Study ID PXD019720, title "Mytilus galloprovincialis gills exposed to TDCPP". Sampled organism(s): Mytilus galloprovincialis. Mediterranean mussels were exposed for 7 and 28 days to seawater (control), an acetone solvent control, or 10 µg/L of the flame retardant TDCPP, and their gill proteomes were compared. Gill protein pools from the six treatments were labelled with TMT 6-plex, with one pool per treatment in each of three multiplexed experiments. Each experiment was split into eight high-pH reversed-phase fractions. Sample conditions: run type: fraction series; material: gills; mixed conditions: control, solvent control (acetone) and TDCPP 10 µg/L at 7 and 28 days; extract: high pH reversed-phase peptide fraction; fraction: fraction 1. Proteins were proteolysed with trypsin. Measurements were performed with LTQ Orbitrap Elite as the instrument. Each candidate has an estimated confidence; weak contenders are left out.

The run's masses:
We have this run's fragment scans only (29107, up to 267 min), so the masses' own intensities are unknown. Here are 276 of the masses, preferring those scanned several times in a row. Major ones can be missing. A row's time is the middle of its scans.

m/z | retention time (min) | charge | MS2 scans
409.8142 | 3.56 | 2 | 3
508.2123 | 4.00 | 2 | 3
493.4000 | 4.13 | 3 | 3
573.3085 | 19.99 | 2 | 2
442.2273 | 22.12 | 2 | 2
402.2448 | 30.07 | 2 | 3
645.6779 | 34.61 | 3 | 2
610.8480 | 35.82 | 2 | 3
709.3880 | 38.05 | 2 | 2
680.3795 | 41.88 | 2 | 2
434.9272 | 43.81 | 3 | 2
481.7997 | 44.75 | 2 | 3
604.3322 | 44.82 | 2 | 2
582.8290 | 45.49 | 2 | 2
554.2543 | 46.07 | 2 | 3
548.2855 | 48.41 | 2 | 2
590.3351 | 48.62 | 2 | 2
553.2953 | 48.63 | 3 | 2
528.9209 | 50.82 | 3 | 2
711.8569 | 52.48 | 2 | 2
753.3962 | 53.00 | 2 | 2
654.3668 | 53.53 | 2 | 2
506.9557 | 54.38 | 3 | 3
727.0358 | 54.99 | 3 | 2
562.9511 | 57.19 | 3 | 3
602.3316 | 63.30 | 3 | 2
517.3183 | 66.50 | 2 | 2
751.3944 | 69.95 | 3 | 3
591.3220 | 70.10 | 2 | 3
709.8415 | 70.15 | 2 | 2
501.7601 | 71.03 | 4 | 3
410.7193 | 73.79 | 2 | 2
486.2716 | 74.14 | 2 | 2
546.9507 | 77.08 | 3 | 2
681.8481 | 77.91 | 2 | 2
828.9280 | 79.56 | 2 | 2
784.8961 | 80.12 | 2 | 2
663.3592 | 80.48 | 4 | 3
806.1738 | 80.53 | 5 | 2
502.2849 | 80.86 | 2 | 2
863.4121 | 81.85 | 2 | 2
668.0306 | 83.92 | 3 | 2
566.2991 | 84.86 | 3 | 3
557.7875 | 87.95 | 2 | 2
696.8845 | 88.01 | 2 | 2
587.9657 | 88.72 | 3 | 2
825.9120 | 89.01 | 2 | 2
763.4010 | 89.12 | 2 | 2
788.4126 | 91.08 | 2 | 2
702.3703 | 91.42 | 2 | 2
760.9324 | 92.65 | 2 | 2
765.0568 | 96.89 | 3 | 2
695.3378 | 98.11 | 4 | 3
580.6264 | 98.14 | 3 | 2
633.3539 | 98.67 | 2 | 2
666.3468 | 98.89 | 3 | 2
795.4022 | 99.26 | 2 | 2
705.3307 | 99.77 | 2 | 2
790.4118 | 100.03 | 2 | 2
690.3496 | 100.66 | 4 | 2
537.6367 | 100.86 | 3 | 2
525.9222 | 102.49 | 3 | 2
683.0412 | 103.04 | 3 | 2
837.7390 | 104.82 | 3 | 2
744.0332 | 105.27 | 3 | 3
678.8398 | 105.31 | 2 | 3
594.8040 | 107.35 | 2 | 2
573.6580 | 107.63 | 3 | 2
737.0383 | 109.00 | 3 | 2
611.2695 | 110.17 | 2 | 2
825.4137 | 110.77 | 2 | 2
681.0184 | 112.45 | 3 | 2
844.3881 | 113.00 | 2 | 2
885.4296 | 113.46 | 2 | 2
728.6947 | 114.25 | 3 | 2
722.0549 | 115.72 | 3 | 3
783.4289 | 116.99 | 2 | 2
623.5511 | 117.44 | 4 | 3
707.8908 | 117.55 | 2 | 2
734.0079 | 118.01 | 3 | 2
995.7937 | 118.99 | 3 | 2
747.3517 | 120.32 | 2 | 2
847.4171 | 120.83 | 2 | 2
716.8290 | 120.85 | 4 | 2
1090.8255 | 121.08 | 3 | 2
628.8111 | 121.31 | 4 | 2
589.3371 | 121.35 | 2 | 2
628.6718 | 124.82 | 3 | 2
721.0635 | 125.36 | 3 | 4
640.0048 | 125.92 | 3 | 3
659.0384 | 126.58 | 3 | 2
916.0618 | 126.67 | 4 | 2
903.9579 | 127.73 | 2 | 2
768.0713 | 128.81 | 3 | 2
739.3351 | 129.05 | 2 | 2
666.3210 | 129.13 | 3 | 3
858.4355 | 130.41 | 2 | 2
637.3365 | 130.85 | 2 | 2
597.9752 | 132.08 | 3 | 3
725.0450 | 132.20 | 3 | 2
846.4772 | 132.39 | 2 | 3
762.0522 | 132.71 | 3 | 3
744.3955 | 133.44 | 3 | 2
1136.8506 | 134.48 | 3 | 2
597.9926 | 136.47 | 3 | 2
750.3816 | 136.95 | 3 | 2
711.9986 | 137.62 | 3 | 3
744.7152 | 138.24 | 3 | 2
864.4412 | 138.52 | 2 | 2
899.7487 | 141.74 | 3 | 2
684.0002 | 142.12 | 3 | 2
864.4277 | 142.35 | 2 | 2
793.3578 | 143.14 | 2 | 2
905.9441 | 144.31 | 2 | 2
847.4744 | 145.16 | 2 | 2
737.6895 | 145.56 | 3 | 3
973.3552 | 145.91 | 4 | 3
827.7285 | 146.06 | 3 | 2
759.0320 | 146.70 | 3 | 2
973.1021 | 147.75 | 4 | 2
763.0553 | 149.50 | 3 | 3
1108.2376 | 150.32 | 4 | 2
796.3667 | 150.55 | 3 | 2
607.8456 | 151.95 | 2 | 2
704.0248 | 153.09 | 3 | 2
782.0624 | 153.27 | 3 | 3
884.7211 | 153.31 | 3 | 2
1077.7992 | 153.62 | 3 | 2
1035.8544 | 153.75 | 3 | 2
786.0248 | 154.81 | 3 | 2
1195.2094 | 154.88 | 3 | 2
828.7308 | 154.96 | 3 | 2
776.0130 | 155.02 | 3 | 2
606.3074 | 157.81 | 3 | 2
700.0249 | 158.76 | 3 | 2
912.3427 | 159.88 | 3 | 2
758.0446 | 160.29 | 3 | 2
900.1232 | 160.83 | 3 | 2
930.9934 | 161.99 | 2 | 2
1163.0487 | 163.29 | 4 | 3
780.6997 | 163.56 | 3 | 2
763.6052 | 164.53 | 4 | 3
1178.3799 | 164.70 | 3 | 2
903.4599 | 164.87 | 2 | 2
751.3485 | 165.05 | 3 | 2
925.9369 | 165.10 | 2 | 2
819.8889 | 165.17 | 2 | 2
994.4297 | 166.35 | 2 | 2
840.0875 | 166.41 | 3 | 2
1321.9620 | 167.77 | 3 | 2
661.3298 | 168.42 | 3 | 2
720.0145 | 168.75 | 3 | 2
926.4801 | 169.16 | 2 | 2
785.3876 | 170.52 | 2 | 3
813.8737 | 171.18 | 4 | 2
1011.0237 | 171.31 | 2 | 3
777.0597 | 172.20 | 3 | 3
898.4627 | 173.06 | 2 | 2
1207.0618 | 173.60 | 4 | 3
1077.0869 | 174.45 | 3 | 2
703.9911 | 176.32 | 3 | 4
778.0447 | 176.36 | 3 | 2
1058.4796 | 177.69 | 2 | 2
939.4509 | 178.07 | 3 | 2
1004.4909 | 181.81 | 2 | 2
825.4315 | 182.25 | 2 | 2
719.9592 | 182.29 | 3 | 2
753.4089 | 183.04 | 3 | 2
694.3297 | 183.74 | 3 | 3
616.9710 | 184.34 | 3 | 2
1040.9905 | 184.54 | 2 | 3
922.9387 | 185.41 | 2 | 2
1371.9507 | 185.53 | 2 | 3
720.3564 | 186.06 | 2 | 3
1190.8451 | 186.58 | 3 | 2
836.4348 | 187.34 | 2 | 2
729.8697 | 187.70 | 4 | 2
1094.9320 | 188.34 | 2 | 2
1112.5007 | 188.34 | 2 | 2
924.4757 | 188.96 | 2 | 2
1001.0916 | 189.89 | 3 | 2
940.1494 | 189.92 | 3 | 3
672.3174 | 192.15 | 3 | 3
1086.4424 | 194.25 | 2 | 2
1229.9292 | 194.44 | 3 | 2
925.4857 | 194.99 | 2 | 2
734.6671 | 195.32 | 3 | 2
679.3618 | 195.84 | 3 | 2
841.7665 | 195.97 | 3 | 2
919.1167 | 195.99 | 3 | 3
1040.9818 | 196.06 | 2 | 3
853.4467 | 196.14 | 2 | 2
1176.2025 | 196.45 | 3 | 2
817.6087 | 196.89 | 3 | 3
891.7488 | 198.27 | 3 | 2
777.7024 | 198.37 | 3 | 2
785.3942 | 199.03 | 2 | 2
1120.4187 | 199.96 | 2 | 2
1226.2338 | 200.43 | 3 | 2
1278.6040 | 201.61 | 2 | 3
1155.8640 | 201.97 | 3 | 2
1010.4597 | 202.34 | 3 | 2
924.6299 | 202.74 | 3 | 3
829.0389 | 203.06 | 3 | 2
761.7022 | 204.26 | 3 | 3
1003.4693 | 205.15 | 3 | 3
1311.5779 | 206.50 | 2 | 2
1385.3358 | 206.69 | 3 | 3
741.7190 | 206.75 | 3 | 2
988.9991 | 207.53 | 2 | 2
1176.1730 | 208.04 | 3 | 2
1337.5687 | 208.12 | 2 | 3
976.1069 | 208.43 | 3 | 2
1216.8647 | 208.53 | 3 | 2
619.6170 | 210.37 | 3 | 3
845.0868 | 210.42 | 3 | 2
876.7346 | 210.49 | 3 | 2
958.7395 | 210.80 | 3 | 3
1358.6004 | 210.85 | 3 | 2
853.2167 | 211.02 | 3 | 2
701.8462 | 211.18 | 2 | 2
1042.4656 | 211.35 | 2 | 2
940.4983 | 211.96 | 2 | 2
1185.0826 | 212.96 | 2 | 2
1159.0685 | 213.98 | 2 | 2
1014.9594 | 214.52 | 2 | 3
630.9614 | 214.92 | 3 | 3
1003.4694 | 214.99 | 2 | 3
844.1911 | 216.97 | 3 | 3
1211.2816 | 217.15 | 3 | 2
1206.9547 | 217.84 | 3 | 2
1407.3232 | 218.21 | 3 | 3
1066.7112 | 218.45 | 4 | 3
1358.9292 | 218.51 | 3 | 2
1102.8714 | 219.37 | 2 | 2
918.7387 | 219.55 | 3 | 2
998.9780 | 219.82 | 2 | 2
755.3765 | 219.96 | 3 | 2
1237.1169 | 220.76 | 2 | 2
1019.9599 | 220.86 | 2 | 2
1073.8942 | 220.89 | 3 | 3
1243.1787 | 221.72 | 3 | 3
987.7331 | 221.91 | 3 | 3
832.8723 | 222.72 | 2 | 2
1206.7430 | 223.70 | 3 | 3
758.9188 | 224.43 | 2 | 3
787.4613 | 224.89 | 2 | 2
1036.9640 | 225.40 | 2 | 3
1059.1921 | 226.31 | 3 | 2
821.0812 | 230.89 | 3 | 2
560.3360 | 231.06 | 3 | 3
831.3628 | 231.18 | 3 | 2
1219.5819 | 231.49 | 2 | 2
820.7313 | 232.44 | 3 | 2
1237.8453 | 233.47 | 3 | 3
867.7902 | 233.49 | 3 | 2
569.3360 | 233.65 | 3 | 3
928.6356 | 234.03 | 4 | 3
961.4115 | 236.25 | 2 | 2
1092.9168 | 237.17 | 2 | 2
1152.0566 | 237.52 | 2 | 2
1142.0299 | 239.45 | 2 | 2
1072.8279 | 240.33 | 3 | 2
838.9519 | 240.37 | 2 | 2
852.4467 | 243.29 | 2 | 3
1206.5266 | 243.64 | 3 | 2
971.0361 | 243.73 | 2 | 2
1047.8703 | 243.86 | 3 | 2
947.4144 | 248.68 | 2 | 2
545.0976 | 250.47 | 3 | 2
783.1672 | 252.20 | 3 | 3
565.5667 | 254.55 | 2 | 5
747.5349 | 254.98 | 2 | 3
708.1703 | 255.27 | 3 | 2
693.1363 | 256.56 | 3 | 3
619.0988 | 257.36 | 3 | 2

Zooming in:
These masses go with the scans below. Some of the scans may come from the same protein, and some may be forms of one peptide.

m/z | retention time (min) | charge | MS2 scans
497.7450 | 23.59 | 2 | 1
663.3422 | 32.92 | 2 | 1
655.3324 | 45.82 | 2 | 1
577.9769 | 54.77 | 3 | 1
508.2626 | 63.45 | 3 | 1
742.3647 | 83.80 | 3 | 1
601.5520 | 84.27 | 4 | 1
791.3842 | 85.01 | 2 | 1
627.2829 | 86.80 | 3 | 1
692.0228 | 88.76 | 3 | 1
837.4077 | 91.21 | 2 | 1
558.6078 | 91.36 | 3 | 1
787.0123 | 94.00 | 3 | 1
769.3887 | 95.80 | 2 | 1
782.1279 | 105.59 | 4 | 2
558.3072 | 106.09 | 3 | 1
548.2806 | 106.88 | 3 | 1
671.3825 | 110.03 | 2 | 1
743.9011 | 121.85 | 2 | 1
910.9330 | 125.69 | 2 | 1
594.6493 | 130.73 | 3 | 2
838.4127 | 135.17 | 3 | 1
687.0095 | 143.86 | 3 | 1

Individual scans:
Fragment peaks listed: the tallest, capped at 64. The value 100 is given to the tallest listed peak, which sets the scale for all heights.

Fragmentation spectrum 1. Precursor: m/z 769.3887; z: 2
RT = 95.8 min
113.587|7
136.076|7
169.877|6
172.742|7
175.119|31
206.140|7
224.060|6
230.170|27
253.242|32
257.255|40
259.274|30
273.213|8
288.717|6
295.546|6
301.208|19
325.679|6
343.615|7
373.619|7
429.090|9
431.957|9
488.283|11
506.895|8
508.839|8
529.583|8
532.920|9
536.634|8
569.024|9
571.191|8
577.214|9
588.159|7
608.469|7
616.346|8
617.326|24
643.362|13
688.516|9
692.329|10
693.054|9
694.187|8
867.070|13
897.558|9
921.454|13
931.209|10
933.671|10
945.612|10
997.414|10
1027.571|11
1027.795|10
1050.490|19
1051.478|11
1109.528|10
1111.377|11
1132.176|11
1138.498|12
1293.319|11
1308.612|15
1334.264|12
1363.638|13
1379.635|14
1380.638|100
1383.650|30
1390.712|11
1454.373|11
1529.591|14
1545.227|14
Assignment: [+229.1629]-AVNEYDEALER (0.99)
Protein: Tetratricopeptide repeat protein 30 (MGAL_10B014337, A0A8B6CPP5)
Fragment assignments: 175.119 y1, 488.283 y4, 617.326 y5, 1138.498 y9, 301.208 b1, 643.362 b4, 921.454 b6, 1050.490 b7, 273.213 a1, 136.076 imm Y, 230.170 intact tag

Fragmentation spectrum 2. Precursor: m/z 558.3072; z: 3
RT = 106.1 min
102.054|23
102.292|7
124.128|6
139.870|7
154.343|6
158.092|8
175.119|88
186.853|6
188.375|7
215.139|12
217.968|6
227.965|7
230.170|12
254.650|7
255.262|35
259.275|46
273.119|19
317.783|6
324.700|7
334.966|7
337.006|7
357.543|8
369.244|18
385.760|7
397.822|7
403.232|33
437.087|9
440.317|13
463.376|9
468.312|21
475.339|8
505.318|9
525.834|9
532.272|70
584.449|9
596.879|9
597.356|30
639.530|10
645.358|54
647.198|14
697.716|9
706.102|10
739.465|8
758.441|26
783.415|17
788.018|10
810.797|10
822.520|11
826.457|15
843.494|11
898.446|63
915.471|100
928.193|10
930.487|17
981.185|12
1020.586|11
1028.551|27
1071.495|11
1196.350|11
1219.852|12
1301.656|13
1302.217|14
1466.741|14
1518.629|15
Assignment: [+229.1629]-RVEEGDLLEIDR (0.99)
Protein: LRAT domain-containing protein (AM593_07793, A0A3L5TUB6)
Fragment assignments: 175.119 y1, 403.232 y3, 532.272 y4, 645.358 y5, 758.441 y6, 930.487 y8, 915.471 b6, 1028.551 b7, 158.092 y1-NH3, 273.119 y2-NH3, 468.312 b2-NH3, 597.356 b3-NH3, 783.415 b5-NH3, 898.446 b6-NH3, 102.054 imm E, 230.170 intact tag

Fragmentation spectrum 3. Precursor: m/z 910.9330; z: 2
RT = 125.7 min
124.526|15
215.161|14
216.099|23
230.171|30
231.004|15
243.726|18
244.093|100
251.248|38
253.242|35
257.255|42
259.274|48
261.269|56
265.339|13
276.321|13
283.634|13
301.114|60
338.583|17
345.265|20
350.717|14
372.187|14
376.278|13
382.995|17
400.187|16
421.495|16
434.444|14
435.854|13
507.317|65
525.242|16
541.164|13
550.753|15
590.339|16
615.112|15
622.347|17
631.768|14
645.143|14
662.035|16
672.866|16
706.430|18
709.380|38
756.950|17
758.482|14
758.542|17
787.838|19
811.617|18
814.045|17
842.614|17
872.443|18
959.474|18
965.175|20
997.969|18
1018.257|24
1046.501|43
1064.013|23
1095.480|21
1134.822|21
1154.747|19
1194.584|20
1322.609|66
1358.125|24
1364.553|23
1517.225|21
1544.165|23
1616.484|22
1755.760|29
Assignment: NEGVVEFSSYSDMK[+229.1629] (0.99)
Protein: Splicing factor, arginine/serine-rich 4/5/6 (MGAL_10B026846, A0A8B6FT90)
Fragment assignments: 376.278 y1, 507.317 y2, 622.347 y3, 709.380 y4, 872.443 y5, 959.474 y6, 1046.501 y7, 1322.609 y9, 244.093 b2, 301.114 b3, 400.187 b4, 1095.480 b10-NH3, 216.099 a2, 372.187 a4, 230.171 intact tag

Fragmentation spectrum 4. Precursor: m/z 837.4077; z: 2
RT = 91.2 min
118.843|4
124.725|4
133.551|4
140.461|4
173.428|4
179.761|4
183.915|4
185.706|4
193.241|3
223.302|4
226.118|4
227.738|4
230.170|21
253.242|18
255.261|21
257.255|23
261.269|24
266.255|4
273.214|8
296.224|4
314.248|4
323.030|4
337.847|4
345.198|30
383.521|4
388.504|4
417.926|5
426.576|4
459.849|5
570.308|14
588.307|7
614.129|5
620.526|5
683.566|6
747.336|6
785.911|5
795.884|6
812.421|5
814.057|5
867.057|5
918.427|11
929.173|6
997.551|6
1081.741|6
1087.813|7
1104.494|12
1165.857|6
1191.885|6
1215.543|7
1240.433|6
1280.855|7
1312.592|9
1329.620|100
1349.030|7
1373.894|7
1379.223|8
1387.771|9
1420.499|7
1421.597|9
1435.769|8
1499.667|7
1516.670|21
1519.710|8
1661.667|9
Assignment: [+229.1629]-DPQWNSEEGNLR (0.99)
Protein: Echinoderm microtubule-associated protein-like 1/2 (MGAL_10B062815, A0A8B6GYV7)
Fragment assignments: 588.307 y5, 918.427 y8, 1104.494 y9, 1329.620 y11, 345.198 b1, 570.308 b3, 1215.543 b8, 1499.667 b11, 1312.592 y11-NH3, 230.170 intact tag

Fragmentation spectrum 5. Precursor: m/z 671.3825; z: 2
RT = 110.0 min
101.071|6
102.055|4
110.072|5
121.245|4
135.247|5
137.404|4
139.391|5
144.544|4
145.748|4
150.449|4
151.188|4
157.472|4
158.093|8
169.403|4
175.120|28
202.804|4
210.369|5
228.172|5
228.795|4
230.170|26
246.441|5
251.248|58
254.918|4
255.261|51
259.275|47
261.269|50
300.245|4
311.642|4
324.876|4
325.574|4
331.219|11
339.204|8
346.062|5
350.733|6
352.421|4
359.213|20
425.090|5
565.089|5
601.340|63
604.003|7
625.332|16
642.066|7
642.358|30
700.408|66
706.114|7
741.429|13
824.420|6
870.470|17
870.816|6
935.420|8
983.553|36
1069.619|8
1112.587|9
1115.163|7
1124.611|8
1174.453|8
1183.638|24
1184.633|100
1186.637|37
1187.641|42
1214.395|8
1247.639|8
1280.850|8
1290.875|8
Assignment: [+229.1629]-EIEVPLQER (0.98)
Protein: Protein phosphatase 1 regulatory subunit 36 (MGAL_10B029430, A0A8B6CIU6)
Fragment assignments: 175.120 y1, 642.358 y5, 741.429 y6, 870.470 y7, 983.553 y8, 359.213 b1, 601.340 b3, 700.408 b4, 158.093 y1-NH3, 625.332 y5-NH3, 331.219 a1, 339.204 int. PLQ, 101.071 imm Q, 102.055 imm E, 230.170 intact tag

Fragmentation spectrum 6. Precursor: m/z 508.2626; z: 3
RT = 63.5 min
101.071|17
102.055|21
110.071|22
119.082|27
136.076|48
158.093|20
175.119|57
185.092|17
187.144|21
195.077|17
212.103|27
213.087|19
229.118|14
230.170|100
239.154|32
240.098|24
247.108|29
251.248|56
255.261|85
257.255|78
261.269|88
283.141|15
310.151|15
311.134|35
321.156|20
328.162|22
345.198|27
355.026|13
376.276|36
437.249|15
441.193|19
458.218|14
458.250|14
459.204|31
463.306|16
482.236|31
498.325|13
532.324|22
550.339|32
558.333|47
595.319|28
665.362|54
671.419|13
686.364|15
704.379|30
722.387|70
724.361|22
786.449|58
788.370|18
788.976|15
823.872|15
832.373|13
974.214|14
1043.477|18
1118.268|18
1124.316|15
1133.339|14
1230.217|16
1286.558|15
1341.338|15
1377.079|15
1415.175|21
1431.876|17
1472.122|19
Assignment: QQAMQTLGDSSK[+229.1629] (0.99)
Protein: Uncharacterized protein (MGAL_10B036217, A0A8B6EYQ6)
Fragment assignments: 376.276 y1, 463.306 y2, 550.339 y3, 665.362 y4, 722.387 y5, 328.162 b3, 459.204 b4, 532.324 y3-H2O, 704.379 y5-H2O, 240.098 b2-NH3, 310.151 b3-H2O, 311.134 b3-NH3, 441.193 b4-H2O, 101.071 a1, 230.170 intact tag

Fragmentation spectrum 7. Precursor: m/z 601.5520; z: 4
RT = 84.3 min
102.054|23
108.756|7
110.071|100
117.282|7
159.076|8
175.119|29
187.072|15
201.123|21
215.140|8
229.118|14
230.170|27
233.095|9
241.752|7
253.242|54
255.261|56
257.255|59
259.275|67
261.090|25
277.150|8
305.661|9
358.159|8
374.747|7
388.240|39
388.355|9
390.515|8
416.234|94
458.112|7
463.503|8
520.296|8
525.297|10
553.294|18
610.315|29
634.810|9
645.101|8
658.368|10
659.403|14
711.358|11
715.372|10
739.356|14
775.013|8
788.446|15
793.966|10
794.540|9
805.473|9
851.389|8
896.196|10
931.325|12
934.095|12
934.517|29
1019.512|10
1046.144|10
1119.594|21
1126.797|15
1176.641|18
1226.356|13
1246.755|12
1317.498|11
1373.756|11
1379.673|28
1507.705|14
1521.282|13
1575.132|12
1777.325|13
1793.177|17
Assignment: [+229.1629]-GEHGEEMEVELEESGK[+229.1629]R (0.99)
Protein: Myosin heavy chain (MGAL_10B091605, A0A8B6F4D6)
Fragment assignments: 175.119 y1, 805.473 y5, 934.517 y6, 1176.641 y8, 416.234 b2, 553.294 b3, 277.150 b3^2, 610.315 b4, 305.661 b4^2, 739.356 b5, 659.403 y4-NH3, 788.446 y5-NH3, 388.240 a2, 525.297 a3, 711.358 a5, 358.159 int. EVE, 102.054 imm E, 110.071 imm H, 230.170 intact tag

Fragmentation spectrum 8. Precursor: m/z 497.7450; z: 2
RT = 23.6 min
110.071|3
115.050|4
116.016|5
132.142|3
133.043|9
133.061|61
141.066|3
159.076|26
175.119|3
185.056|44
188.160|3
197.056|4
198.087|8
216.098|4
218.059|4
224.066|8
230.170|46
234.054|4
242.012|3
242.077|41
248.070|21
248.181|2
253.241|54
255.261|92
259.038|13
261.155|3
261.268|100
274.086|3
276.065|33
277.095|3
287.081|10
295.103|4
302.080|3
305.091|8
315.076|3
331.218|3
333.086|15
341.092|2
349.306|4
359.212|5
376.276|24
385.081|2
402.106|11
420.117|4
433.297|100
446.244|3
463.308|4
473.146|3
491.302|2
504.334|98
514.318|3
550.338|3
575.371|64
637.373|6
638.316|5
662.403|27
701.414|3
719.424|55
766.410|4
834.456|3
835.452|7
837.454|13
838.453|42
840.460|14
Assignment: DC[+57.0215]GSAAGK[+229.1629] (0.99)
Protein: Ganglioside GM2 activator (MGAL_10B020511, A0A8B6EEW7)
Fragment assignments: 376.276 y1, 433.297 y2, 504.334 y3, 575.371 y4, 662.403 y5, 719.424 y6, 276.065 b2, 333.086 b3, 420.117 b4, 701.414 y6-H2O, 315.076 b3-H2O, 402.106 b4-H2O, 473.146 b5-H2O, 248.070 a2, 305.091 a3, 141.066 int. SA-H2O, 159.076 int. SA, 198.087 int. GSA-H2O, 216.098 int. GSA, 218.059 int. C[+57.0215]G, 133.043 imm C(cam), 230.170 intact tag

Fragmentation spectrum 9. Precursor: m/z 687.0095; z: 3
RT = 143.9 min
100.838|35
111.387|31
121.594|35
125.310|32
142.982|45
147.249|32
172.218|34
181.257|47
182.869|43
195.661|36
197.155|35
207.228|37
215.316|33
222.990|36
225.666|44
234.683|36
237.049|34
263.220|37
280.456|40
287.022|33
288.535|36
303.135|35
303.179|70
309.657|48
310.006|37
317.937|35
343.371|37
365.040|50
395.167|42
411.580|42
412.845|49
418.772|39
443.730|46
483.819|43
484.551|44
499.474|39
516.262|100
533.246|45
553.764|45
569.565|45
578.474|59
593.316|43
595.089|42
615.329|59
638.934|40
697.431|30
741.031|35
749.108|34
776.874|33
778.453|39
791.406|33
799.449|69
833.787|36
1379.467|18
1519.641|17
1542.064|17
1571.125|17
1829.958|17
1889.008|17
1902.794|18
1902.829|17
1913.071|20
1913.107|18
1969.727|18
Assignment: [+229.1629]-GDNVALIGEIDDEADQR (0.35)
Protein: U6 snRNA-associated Sm-like protein LSm8 (LSM8, A0A8B6DZU9), if the peptide is right
Fragment assignments: 303.179 y2, 516.262 b3, 615.329 b4, 799.449 b6

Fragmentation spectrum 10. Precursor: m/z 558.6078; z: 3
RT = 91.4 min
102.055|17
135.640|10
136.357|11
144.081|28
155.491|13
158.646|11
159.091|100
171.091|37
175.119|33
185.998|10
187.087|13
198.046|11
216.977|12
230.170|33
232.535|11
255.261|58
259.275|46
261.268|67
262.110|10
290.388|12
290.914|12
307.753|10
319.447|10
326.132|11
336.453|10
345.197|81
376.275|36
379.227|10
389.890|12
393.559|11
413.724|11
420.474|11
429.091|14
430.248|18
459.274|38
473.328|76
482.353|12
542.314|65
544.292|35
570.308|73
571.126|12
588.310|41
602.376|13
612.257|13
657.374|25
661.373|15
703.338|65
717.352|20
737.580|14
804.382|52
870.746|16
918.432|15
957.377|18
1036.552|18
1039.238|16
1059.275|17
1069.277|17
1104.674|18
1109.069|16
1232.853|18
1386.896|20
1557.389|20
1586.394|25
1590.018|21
The same neutral mass as scan 4, in a different charge state and at about the same time. The peaks in common include that scan's b1, b3, y5 and y8.
Assignment: [+229.1629]-DPQWNSEEGNLR (0.99)
Protein: Echinoderm microtubule-associated protein-like 1/2 (MGAL_10B062815, A0A8B6GYV7)
Fragment assignments: 175.119 y1, 588.310 y5, 717.352 y6, 804.382 y7, 918.432 y8, 345.197 b1, 570.308 b3, 542.314 a3, 102.055 imm E, 159.091 imm W, 230.170 intact tag

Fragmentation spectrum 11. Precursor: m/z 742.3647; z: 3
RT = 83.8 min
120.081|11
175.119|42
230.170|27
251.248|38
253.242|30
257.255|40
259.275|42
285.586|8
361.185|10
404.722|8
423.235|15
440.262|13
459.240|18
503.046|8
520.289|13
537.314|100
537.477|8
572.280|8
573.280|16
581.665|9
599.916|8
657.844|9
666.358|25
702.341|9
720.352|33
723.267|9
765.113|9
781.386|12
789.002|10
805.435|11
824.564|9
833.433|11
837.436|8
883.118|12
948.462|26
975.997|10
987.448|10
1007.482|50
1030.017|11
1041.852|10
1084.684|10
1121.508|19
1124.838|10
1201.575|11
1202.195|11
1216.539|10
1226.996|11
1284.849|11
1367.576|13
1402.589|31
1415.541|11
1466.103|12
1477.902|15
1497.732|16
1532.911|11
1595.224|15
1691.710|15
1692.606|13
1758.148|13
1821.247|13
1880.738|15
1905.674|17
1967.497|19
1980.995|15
Assignment: [+229.1629]-NDNFIDRNPEDEPPPAR (0.99)
Protein: Erythrocyte membrane protein band 4.1 (MGAL_10B051816, A0A8B6ENJ2)
Fragment assignments: 175.119 y1, 440.262 y4, 537.314 y5, 666.358 y6, 781.386 y7, 1007.482 y9, 459.240 b2, 573.280 b3, 720.352 b4, 833.433 b5, 948.462 b6, 423.235 y4-NH3, 520.289 y5-NH3, 702.341 b4-H2O, 1201.575 b8-NH3, 120.081 imm F, 230.170 intact tag

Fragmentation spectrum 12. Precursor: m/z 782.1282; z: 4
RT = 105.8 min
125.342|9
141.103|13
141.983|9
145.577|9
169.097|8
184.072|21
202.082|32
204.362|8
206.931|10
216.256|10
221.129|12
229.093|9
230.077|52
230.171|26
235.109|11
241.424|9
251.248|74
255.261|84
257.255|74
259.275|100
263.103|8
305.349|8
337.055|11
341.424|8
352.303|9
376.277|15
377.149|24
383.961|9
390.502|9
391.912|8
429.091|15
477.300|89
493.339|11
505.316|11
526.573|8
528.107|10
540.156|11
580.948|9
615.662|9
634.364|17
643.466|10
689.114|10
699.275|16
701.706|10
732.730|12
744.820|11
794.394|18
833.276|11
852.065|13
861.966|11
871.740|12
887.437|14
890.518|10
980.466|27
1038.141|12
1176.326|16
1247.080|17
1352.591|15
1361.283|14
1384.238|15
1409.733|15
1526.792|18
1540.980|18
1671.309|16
Assignment: NDFTPAEEEQVRK[+229.1629]ENEWC[+57.0215]EEK[+229.1629] (0.90)
Protein: S-phase kinase-associated protein 1 (MGAL_10B091000, A0A8B6F7R2)
Fragment assignments: 376.277 y1, 505.316 y2, 634.364 y3, 794.394 y4, 980.466 y5, 1352.591 y8, 230.077 b2, 377.149 b3, 887.437 b13^2, 202.082 a2, 230.171 intact tag

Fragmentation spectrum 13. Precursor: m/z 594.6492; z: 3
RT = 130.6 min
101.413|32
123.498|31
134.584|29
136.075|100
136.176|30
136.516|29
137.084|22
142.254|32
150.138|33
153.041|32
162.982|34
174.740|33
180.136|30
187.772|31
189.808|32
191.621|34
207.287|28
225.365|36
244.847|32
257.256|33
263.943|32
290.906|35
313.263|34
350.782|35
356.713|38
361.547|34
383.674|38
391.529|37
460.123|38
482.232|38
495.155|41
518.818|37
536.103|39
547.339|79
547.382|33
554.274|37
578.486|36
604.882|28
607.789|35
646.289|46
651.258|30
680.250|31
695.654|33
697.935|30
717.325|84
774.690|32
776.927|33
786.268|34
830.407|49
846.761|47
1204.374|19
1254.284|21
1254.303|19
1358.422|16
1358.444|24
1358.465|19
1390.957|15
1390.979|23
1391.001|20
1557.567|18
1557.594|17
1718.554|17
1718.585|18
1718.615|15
Assignment: [+229.1629]-DADDAIYELNGK[+229.1629] (0.90)
Protein: Splicing factor, arginine/serine-rich 4/5/6 (MGAL_10B026846, A0A8B6FT90)
Fragment assignments: 547.339 y3, 646.289 b4, 717.325 b5, 830.407 b6, 136.075 imm Y

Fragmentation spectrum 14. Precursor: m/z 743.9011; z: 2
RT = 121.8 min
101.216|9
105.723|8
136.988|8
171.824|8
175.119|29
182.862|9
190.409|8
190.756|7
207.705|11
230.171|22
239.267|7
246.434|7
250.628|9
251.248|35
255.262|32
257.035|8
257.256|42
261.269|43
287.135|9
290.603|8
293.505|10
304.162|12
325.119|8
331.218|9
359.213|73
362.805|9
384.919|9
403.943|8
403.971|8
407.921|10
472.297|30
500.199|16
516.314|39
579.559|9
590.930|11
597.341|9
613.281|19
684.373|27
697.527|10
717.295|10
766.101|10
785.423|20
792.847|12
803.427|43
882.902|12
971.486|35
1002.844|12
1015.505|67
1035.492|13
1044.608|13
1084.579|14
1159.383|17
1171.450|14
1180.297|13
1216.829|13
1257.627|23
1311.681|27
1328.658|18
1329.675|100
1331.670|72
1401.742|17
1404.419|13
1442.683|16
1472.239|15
Assignment: [+229.1629]-EIPDTADLVER (0.99)
Protein: Septin (MGAL_10B031471, A0A8B6ET38)
Fragment assignments: 175.119 y1, 304.162 y2, 516.314 y4, 803.427 y7, 1015.505 y9, 359.213 b1, 472.297 b2, 684.373 b4, 785.423 b5, 971.486 b7, 1084.579 b8, 287.135 y2-NH3, 331.218 a1, 500.199 int. PDTAD, 613.281 int. PDTADL, 230.171 intact tag

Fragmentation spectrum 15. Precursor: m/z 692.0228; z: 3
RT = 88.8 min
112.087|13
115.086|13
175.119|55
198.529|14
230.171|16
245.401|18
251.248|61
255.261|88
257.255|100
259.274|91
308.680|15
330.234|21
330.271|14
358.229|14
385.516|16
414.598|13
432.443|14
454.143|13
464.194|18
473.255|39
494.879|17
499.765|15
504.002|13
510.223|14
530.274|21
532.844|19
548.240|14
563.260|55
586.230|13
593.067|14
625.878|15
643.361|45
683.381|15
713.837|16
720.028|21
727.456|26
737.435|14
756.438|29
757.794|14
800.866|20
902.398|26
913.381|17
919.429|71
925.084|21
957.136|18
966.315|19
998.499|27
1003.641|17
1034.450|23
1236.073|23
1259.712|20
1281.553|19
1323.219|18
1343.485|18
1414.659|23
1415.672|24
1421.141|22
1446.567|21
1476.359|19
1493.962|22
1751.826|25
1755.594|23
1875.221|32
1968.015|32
Assignment: [+229.1629]-QDGLLRQDQVEVC[+57.0215]ER (0.99)
Protein: Echinoderm microtubule-associated protein-like 1/2 (MGAL_10B062815, A0A8B6GYV7)
Fragment assignments: 175.119 y1, 464.194 y3, 563.260 y4, 919.429 y7, 1034.450 y8, 358.229 b1, 473.255 b2, 530.274 b3, 643.361 b4, 756.438 b5, 902.398 y7-NH3, 330.234 a1, 112.087 imm R-NH3, 230.171 intact tag

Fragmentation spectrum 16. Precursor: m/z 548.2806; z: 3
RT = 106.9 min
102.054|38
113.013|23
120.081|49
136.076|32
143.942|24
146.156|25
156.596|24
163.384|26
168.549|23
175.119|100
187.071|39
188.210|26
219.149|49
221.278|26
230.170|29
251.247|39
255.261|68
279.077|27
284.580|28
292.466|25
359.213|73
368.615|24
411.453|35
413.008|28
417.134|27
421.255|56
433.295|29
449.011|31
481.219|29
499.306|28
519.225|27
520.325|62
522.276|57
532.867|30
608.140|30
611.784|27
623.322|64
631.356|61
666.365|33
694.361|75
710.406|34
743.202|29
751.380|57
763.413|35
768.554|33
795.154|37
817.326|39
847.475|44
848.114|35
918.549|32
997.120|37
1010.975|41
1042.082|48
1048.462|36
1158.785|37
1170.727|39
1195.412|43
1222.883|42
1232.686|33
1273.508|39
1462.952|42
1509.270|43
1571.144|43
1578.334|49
Assignment: [+229.1629]-EYTAGEDQVFVR (0.99)
Protein: ubiquitinyl hydrolase 1 (MGAL_10B029267, A0A8B6GNA6)
Fragment assignments: 175.119 y1, 421.255 y3, 520.325 y4, 763.413 y6, 359.213 b1, 522.276 b2, 623.322 b3, 694.361 b4, 751.380 b5, 631.356 y5-NH3, 666.365 a4, 102.054 imm E, 120.081 imm F, 136.076 imm Y, 230.170 intact tag

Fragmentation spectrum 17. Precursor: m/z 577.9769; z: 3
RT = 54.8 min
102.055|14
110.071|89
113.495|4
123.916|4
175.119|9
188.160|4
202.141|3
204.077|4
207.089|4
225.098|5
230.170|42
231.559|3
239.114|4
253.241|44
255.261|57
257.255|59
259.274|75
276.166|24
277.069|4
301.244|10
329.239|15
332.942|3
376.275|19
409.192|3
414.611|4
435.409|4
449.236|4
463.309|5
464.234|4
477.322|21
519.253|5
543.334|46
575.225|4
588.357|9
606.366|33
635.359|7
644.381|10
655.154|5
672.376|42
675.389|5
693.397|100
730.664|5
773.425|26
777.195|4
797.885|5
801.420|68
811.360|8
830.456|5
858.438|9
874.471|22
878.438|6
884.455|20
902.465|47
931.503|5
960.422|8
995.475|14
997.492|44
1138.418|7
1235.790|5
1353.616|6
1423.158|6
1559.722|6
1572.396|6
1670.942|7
Assignment: [+229.1629]-VVDEETHSETK[+229.1629] (0.99)
Protein: Receptor-interacting serine/threonine-protein kinase 1 (MGAL_10B040088, A0A8B6D6Q9)
Fragment assignments: 376.275 y1, 477.322 y2, 606.366 y3, 693.397 y4, 830.456 y5, 931.503 y6, 329.239 b1, 543.334 b3, 672.376 b4, 801.420 b5, 902.465 b6, 588.357 y3-H2O, 675.389 y4-H2O, 884.455 b6-H2O, 301.244 a1, 644.381 a4, 773.425 a5, 874.471 a6, 207.089 int. HS-H2O, 225.098 int. HS, 239.114 int. TH, 102.055 imm E, 110.071 imm H, 230.170 intact tag

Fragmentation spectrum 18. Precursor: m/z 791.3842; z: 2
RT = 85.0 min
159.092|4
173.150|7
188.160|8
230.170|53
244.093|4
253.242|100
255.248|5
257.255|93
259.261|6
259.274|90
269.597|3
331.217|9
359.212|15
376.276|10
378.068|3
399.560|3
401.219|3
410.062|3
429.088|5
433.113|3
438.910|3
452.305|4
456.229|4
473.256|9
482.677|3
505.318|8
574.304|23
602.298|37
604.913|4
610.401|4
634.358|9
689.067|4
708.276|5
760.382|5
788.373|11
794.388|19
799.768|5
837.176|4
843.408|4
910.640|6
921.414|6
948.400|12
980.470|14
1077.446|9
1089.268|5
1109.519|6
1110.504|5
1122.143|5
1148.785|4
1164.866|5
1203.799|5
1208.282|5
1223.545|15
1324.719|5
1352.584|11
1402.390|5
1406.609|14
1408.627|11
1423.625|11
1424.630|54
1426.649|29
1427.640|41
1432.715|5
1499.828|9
Against scan 12, the neutral mass is about 1543.73 Da lighter. The peaks in common include that scan's y1, y2, y3, y4 and y5.
Assignment: [+229.1629]-ENEWC[+57.0215]EEK[+229.1629] (0.99)
Protein: S-phase kinase-associated protein 1 (MGAL_10B091000, A0A8B6F7R2)
Fragment assignments: 376.276 y1, 505.318 y2, 634.358 y3, 794.388 y4, 980.470 y5, 1109.519 y6, 1223.545 y7, 359.212 b1, 473.256 b2, 602.298 b3, 788.373 b4, 948.400 b5, 1077.446 b6, 456.229 b2-NH3, 331.217 a1, 574.304 a3, 760.382 a4, 159.092 imm W, 230.170 intact tag

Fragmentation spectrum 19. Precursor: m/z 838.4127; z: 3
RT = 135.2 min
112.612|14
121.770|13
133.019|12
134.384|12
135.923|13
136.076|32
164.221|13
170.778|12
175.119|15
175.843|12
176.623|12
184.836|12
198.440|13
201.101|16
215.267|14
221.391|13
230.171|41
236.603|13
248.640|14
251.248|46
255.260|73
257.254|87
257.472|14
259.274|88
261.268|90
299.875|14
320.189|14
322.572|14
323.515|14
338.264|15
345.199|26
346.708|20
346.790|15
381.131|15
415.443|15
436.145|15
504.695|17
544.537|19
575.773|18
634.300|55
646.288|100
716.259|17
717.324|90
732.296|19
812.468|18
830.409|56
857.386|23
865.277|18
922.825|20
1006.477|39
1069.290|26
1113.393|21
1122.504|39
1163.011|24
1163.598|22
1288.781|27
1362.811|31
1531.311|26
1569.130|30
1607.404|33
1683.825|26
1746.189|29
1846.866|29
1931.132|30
Against scan 13, the neutral mass is about 731.29 Da heavier. Recurring here: scan 13's b4, b5 and b6.
Assignment: [+229.1629]-DADDAIYELN[+0.9840]GK[+229.1629]DLC[+57.0215]GER (0.75)
Protein: Splicing factor, arginine/serine-rich 4/5/6 (MGAL_10B026846, A0A8B6FT90), if the peptide is right
Fragment assignments: 175.119 y1, 634.300 y5, 1163.598 y8, 1683.825 y12, 345.199 b1, 646.288 b4, 717.324 b5, 830.409 b6, 1122.504 b8, 732.296 y6-NH3, 136.076 imm Y, 230.171 intact tag

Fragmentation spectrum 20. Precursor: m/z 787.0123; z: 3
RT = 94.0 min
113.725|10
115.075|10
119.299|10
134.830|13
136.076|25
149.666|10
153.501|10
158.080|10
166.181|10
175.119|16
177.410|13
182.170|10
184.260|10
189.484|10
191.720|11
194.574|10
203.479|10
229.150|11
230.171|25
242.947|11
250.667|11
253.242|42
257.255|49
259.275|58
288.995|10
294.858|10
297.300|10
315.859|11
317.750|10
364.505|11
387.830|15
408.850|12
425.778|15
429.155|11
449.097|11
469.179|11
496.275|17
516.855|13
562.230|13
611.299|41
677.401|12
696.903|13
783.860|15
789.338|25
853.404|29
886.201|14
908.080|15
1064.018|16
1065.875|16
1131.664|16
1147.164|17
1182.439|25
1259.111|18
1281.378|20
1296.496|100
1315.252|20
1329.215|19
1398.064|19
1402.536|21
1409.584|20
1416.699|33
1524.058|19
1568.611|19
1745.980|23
Assignment: [+229.1629]-EHDQNPINYDDYYC[+57.0215]QR (0.99)
Protein: Uncharacterized protein (MGAL_10B066681, A0A8B6H1G7)
Fragment assignments: 175.119 y1, 789.338 y5, 1296.496 y9, 1409.584 y10, 496.275 b2, 611.299 b3, 853.404 b5, 136.076 imm Y, 230.171 intact tag

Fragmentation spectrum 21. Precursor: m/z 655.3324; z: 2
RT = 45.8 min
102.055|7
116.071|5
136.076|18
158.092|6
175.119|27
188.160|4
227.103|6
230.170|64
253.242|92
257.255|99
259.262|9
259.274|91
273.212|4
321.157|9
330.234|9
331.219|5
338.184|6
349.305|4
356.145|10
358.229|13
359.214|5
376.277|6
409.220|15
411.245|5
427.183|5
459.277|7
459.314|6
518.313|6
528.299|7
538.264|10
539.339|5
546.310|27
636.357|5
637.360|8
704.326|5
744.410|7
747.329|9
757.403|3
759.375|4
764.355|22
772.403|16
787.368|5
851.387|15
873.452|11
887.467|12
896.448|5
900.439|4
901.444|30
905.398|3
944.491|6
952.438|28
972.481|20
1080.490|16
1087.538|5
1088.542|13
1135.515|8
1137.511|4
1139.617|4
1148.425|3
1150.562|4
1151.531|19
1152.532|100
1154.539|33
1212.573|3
Assignment: [+229.1629]-QTSPEEAYR (0.99)
Protein: Tetratricopeptide repeat protein 30 (MGAL_10B014337, A0A8B6CPP5)
Fragment assignments: 175.119 y1, 338.184 y2, 409.220 y3, 538.264 y4, 764.355 y6, 851.387 y7, 952.438 y8, 358.229 b1, 459.277 b2, 546.310 b3, 772.403 b5, 901.444 b6, 972.481 b7, 158.092 y1-NH3, 321.157 y2-NH3, 747.329 y6-NH3, 528.299 b3-H2O, 330.234 a1, 518.313 a3, 744.410 a5, 873.452 a6, 944.491 a7, 356.145 int. PEE, 427.183 int. PEEA, 102.055 imm E, 136.076 imm Y, 230.170 intact tag

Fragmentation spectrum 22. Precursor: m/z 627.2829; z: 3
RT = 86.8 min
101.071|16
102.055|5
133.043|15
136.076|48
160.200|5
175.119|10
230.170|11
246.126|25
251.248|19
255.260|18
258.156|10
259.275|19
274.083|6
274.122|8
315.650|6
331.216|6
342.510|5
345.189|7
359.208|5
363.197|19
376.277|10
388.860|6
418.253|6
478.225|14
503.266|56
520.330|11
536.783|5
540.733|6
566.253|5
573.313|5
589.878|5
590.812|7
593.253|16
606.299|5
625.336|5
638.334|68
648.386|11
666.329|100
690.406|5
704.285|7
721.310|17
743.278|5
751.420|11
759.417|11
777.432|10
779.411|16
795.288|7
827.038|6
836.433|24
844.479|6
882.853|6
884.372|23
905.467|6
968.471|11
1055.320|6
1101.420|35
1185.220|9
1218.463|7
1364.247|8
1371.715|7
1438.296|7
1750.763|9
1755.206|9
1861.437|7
Assignment: [+229.1629]-ESGYIGC[+57.0215]YQDDSTR (0.99)
Protein: WSC domain-containing protein (MGAL_10B078032, A0A8B6CJD5)
Fragment assignments: 175.119 y1, 363.197 y3, 478.225 y4, 593.253 y5, 721.310 y6, 884.372 y7, 1101.420 y9, 359.208 b1, 503.266 b3, 666.329 b4, 779.411 b5, 836.433 b6, 258.156 y2-H2O, 345.189 y3-H2O, 704.285 y6-NH3, 331.216 a1, 418.253 a2, 638.334 a4, 751.420 a5, 101.071 imm Q, 102.055 imm E, 133.043 imm C(cam), 136.076 imm Y, 230.170 intact tag

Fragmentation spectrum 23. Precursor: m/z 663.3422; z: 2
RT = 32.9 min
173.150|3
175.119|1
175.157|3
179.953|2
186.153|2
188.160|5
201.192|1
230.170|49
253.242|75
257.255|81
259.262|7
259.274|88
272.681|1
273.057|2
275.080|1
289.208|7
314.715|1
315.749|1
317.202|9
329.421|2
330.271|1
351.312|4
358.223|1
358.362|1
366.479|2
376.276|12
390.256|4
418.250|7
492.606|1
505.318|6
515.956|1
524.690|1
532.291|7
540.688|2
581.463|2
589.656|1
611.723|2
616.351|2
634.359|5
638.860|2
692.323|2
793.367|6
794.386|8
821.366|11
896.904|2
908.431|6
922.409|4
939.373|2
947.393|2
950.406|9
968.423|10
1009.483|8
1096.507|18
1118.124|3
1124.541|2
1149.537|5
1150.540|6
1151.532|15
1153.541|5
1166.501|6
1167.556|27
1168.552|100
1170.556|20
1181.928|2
Assignment: [+229.1629]-STNC[+57.0215]EEK[+229.1629] (0.99)
Protein: Ig-like domain-containing protein (MGAL_10B077175, A0A8B6EIJ7)
Fragment assignments: 376.276 y1, 505.318 y2, 634.359 y3, 794.386 y4, 908.431 y5, 1009.483 y6, 317.202 b1, 418.250 b2, 532.291 b3, 692.323 b4, 821.366 b5, 950.406 b6, 616.351 y3-H2O, 289.208 a1, 390.256 a2, 793.367 a5, 922.409 a6, 230.170 intact tag

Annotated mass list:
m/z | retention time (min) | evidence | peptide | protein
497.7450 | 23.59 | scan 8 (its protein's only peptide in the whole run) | DC[+57.0215]GSAAGK[+229.1629] | Ganglioside GM2 activator (A0A8B6EEW7) (rests on one peptide)
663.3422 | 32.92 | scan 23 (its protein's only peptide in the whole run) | [+229.1629]-STNC[+57.0215]EEK[+229.1629] | Ig-like domain-containing protein (A0A8B6EIJ7) (rests on one peptide)
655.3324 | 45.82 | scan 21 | [+229.1629]-QTSPEEAYR | Tetratricopeptide repeat protein 30 (A0A8B6CPP5)
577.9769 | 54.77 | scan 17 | [+229.1629]-VVDEETHSETK[+229.1629] | Receptor-interacting serine/threonine-protein kinase 1 (A0A8B6D6Q9)
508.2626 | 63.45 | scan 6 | QQAMQTLGDSSK[+229.1629] | Uncharacterized protein (A0A8B6EYQ6)
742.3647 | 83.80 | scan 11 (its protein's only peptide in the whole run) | [+229.1629]-NDNFIDRNPEDEPPPAR | Erythrocyte membrane protein band 4.1 (A0A8B6ENJ2) (rests on one peptide)
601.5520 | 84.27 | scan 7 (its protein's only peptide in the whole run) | [+229.1629]-GEHGEEMEVELEESGK[+229.1629]R | Myosin heavy chain (A0A8B6F4D6) (rests on one peptide)
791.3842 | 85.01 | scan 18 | [+229.1629]-ENEWC[+57.0215]EEK[+229.1629] | S-phase kinase-associated protein 1 (A0A8B6F7R2)
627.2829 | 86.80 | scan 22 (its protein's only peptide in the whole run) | [+229.1629]-ESGYIGC[+57.0215]YQDDSTR | WSC domain-containing protein (A0A8B6CJD5) (rests on one peptide)
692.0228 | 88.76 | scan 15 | [+229.1629]-QDGLLRQDQVEVC[+57.0215]ER | Echinoderm microtubule-associated protein-like 1/2 (A0A8B6GYV7)
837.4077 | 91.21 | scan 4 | [+229.1629]-DPQWNSEEGNLR | Echinoderm microtubule-associated protein-like 1/2 (A0A8B6GYV7)
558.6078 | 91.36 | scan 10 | [+229.1629]-DPQWNSEEGNLR | Echinoderm microtubule-associated protein-like 1/2 (A0A8B6GYV7)
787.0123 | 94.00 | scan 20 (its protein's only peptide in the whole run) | [+229.1629]-EHDQNPINYDDYYC[+57.0215]QR | Uncharacterized protein (A0A8B6H1G7) (rests on one peptide)
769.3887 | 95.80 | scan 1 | [+229.1629]-AVNEYDEALER | Tetratricopeptide repeat protein 30 (A0A8B6CPP5)
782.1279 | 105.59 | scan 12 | NDFTPAEEEQVRK[+229.1629]ENEWC[+57.0215]EEK[+229.1629] | S-phase kinase-associated protein 1 (A0A8B6F7R2)
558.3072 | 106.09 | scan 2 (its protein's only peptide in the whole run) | [+229.1629]-RVEEGDLLEIDR | LRAT domain-containing protein (A0A3L5TUB6) (rests on one peptide)
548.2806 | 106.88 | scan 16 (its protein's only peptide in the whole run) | [+229.1629]-EYTAGEDQVFVR | ubiquitinyl hydrolase 1 (A0A8B6GNA6) (rests on one peptide)
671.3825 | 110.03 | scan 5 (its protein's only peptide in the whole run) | [+229.1629]-EIEVPLQER | Protein phosphatase 1 regulatory subunit 36 (A0A8B6CIU6) (rests on one peptide)
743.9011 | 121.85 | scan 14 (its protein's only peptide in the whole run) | [+229.1629]-EIPDTADLVER | Septin (A0A8B6ET38) (rests on one peptide)
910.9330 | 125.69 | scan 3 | NEGVVEFSSYSDMK[+229.1629] | Splicing factor, arginine/serine-rich 4/5/6 (A0A8B6FT90)
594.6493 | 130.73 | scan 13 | [+229.1629]-DADDAIYELNGK[+229.1629] | Splicing factor, arginine/serine-rich 4/5/6 (A0A8B6FT90)
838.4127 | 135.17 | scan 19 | [+229.1629]-DADDAIYELN[+0.9840]GK[+229.1629]DLC[+57.0215]GER (uncertain) | Splicing factor, arginine/serine-rich 4/5/6 (A0A8B6FT90), if the peptide is right
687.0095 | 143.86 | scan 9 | [+229.1629]-GDNVALIGEIDDEADQR (only a guess) | LSM8, if the peptide is right

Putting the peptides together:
- Scans 1 and 21: 2 peptides of Tetratricopeptide repeat protein 30 (MGAL_10B014337, A0A8B6CPP5). These scans cover residues 355-363 and 398-408 of its 634 residues.
- Scans 3 and 13: 2 peptides of Splicing factor, arginine/serine-rich 4/5/6 (MGAL_10B026846, A0A8B6FT90). These scans cover residues 48-59 and 165-178 of its 277 residues. Scan 19 may belong here too.
- Scans 4, 10 and 15: 2 peptides of Echinoderm microtubule-associated protein-like 1/2 (MGAL_10B062815, A0A8B6GYV7). These scans cover residues 9-23 and 152-163 of its 535 residues.
- Scans 12 and 18: 2 peptides of S-phase kinase-associated protein 1 (MGAL_10B091000, A0A8B6F7R2). These scans cover residues 142-162 of its 162 residues.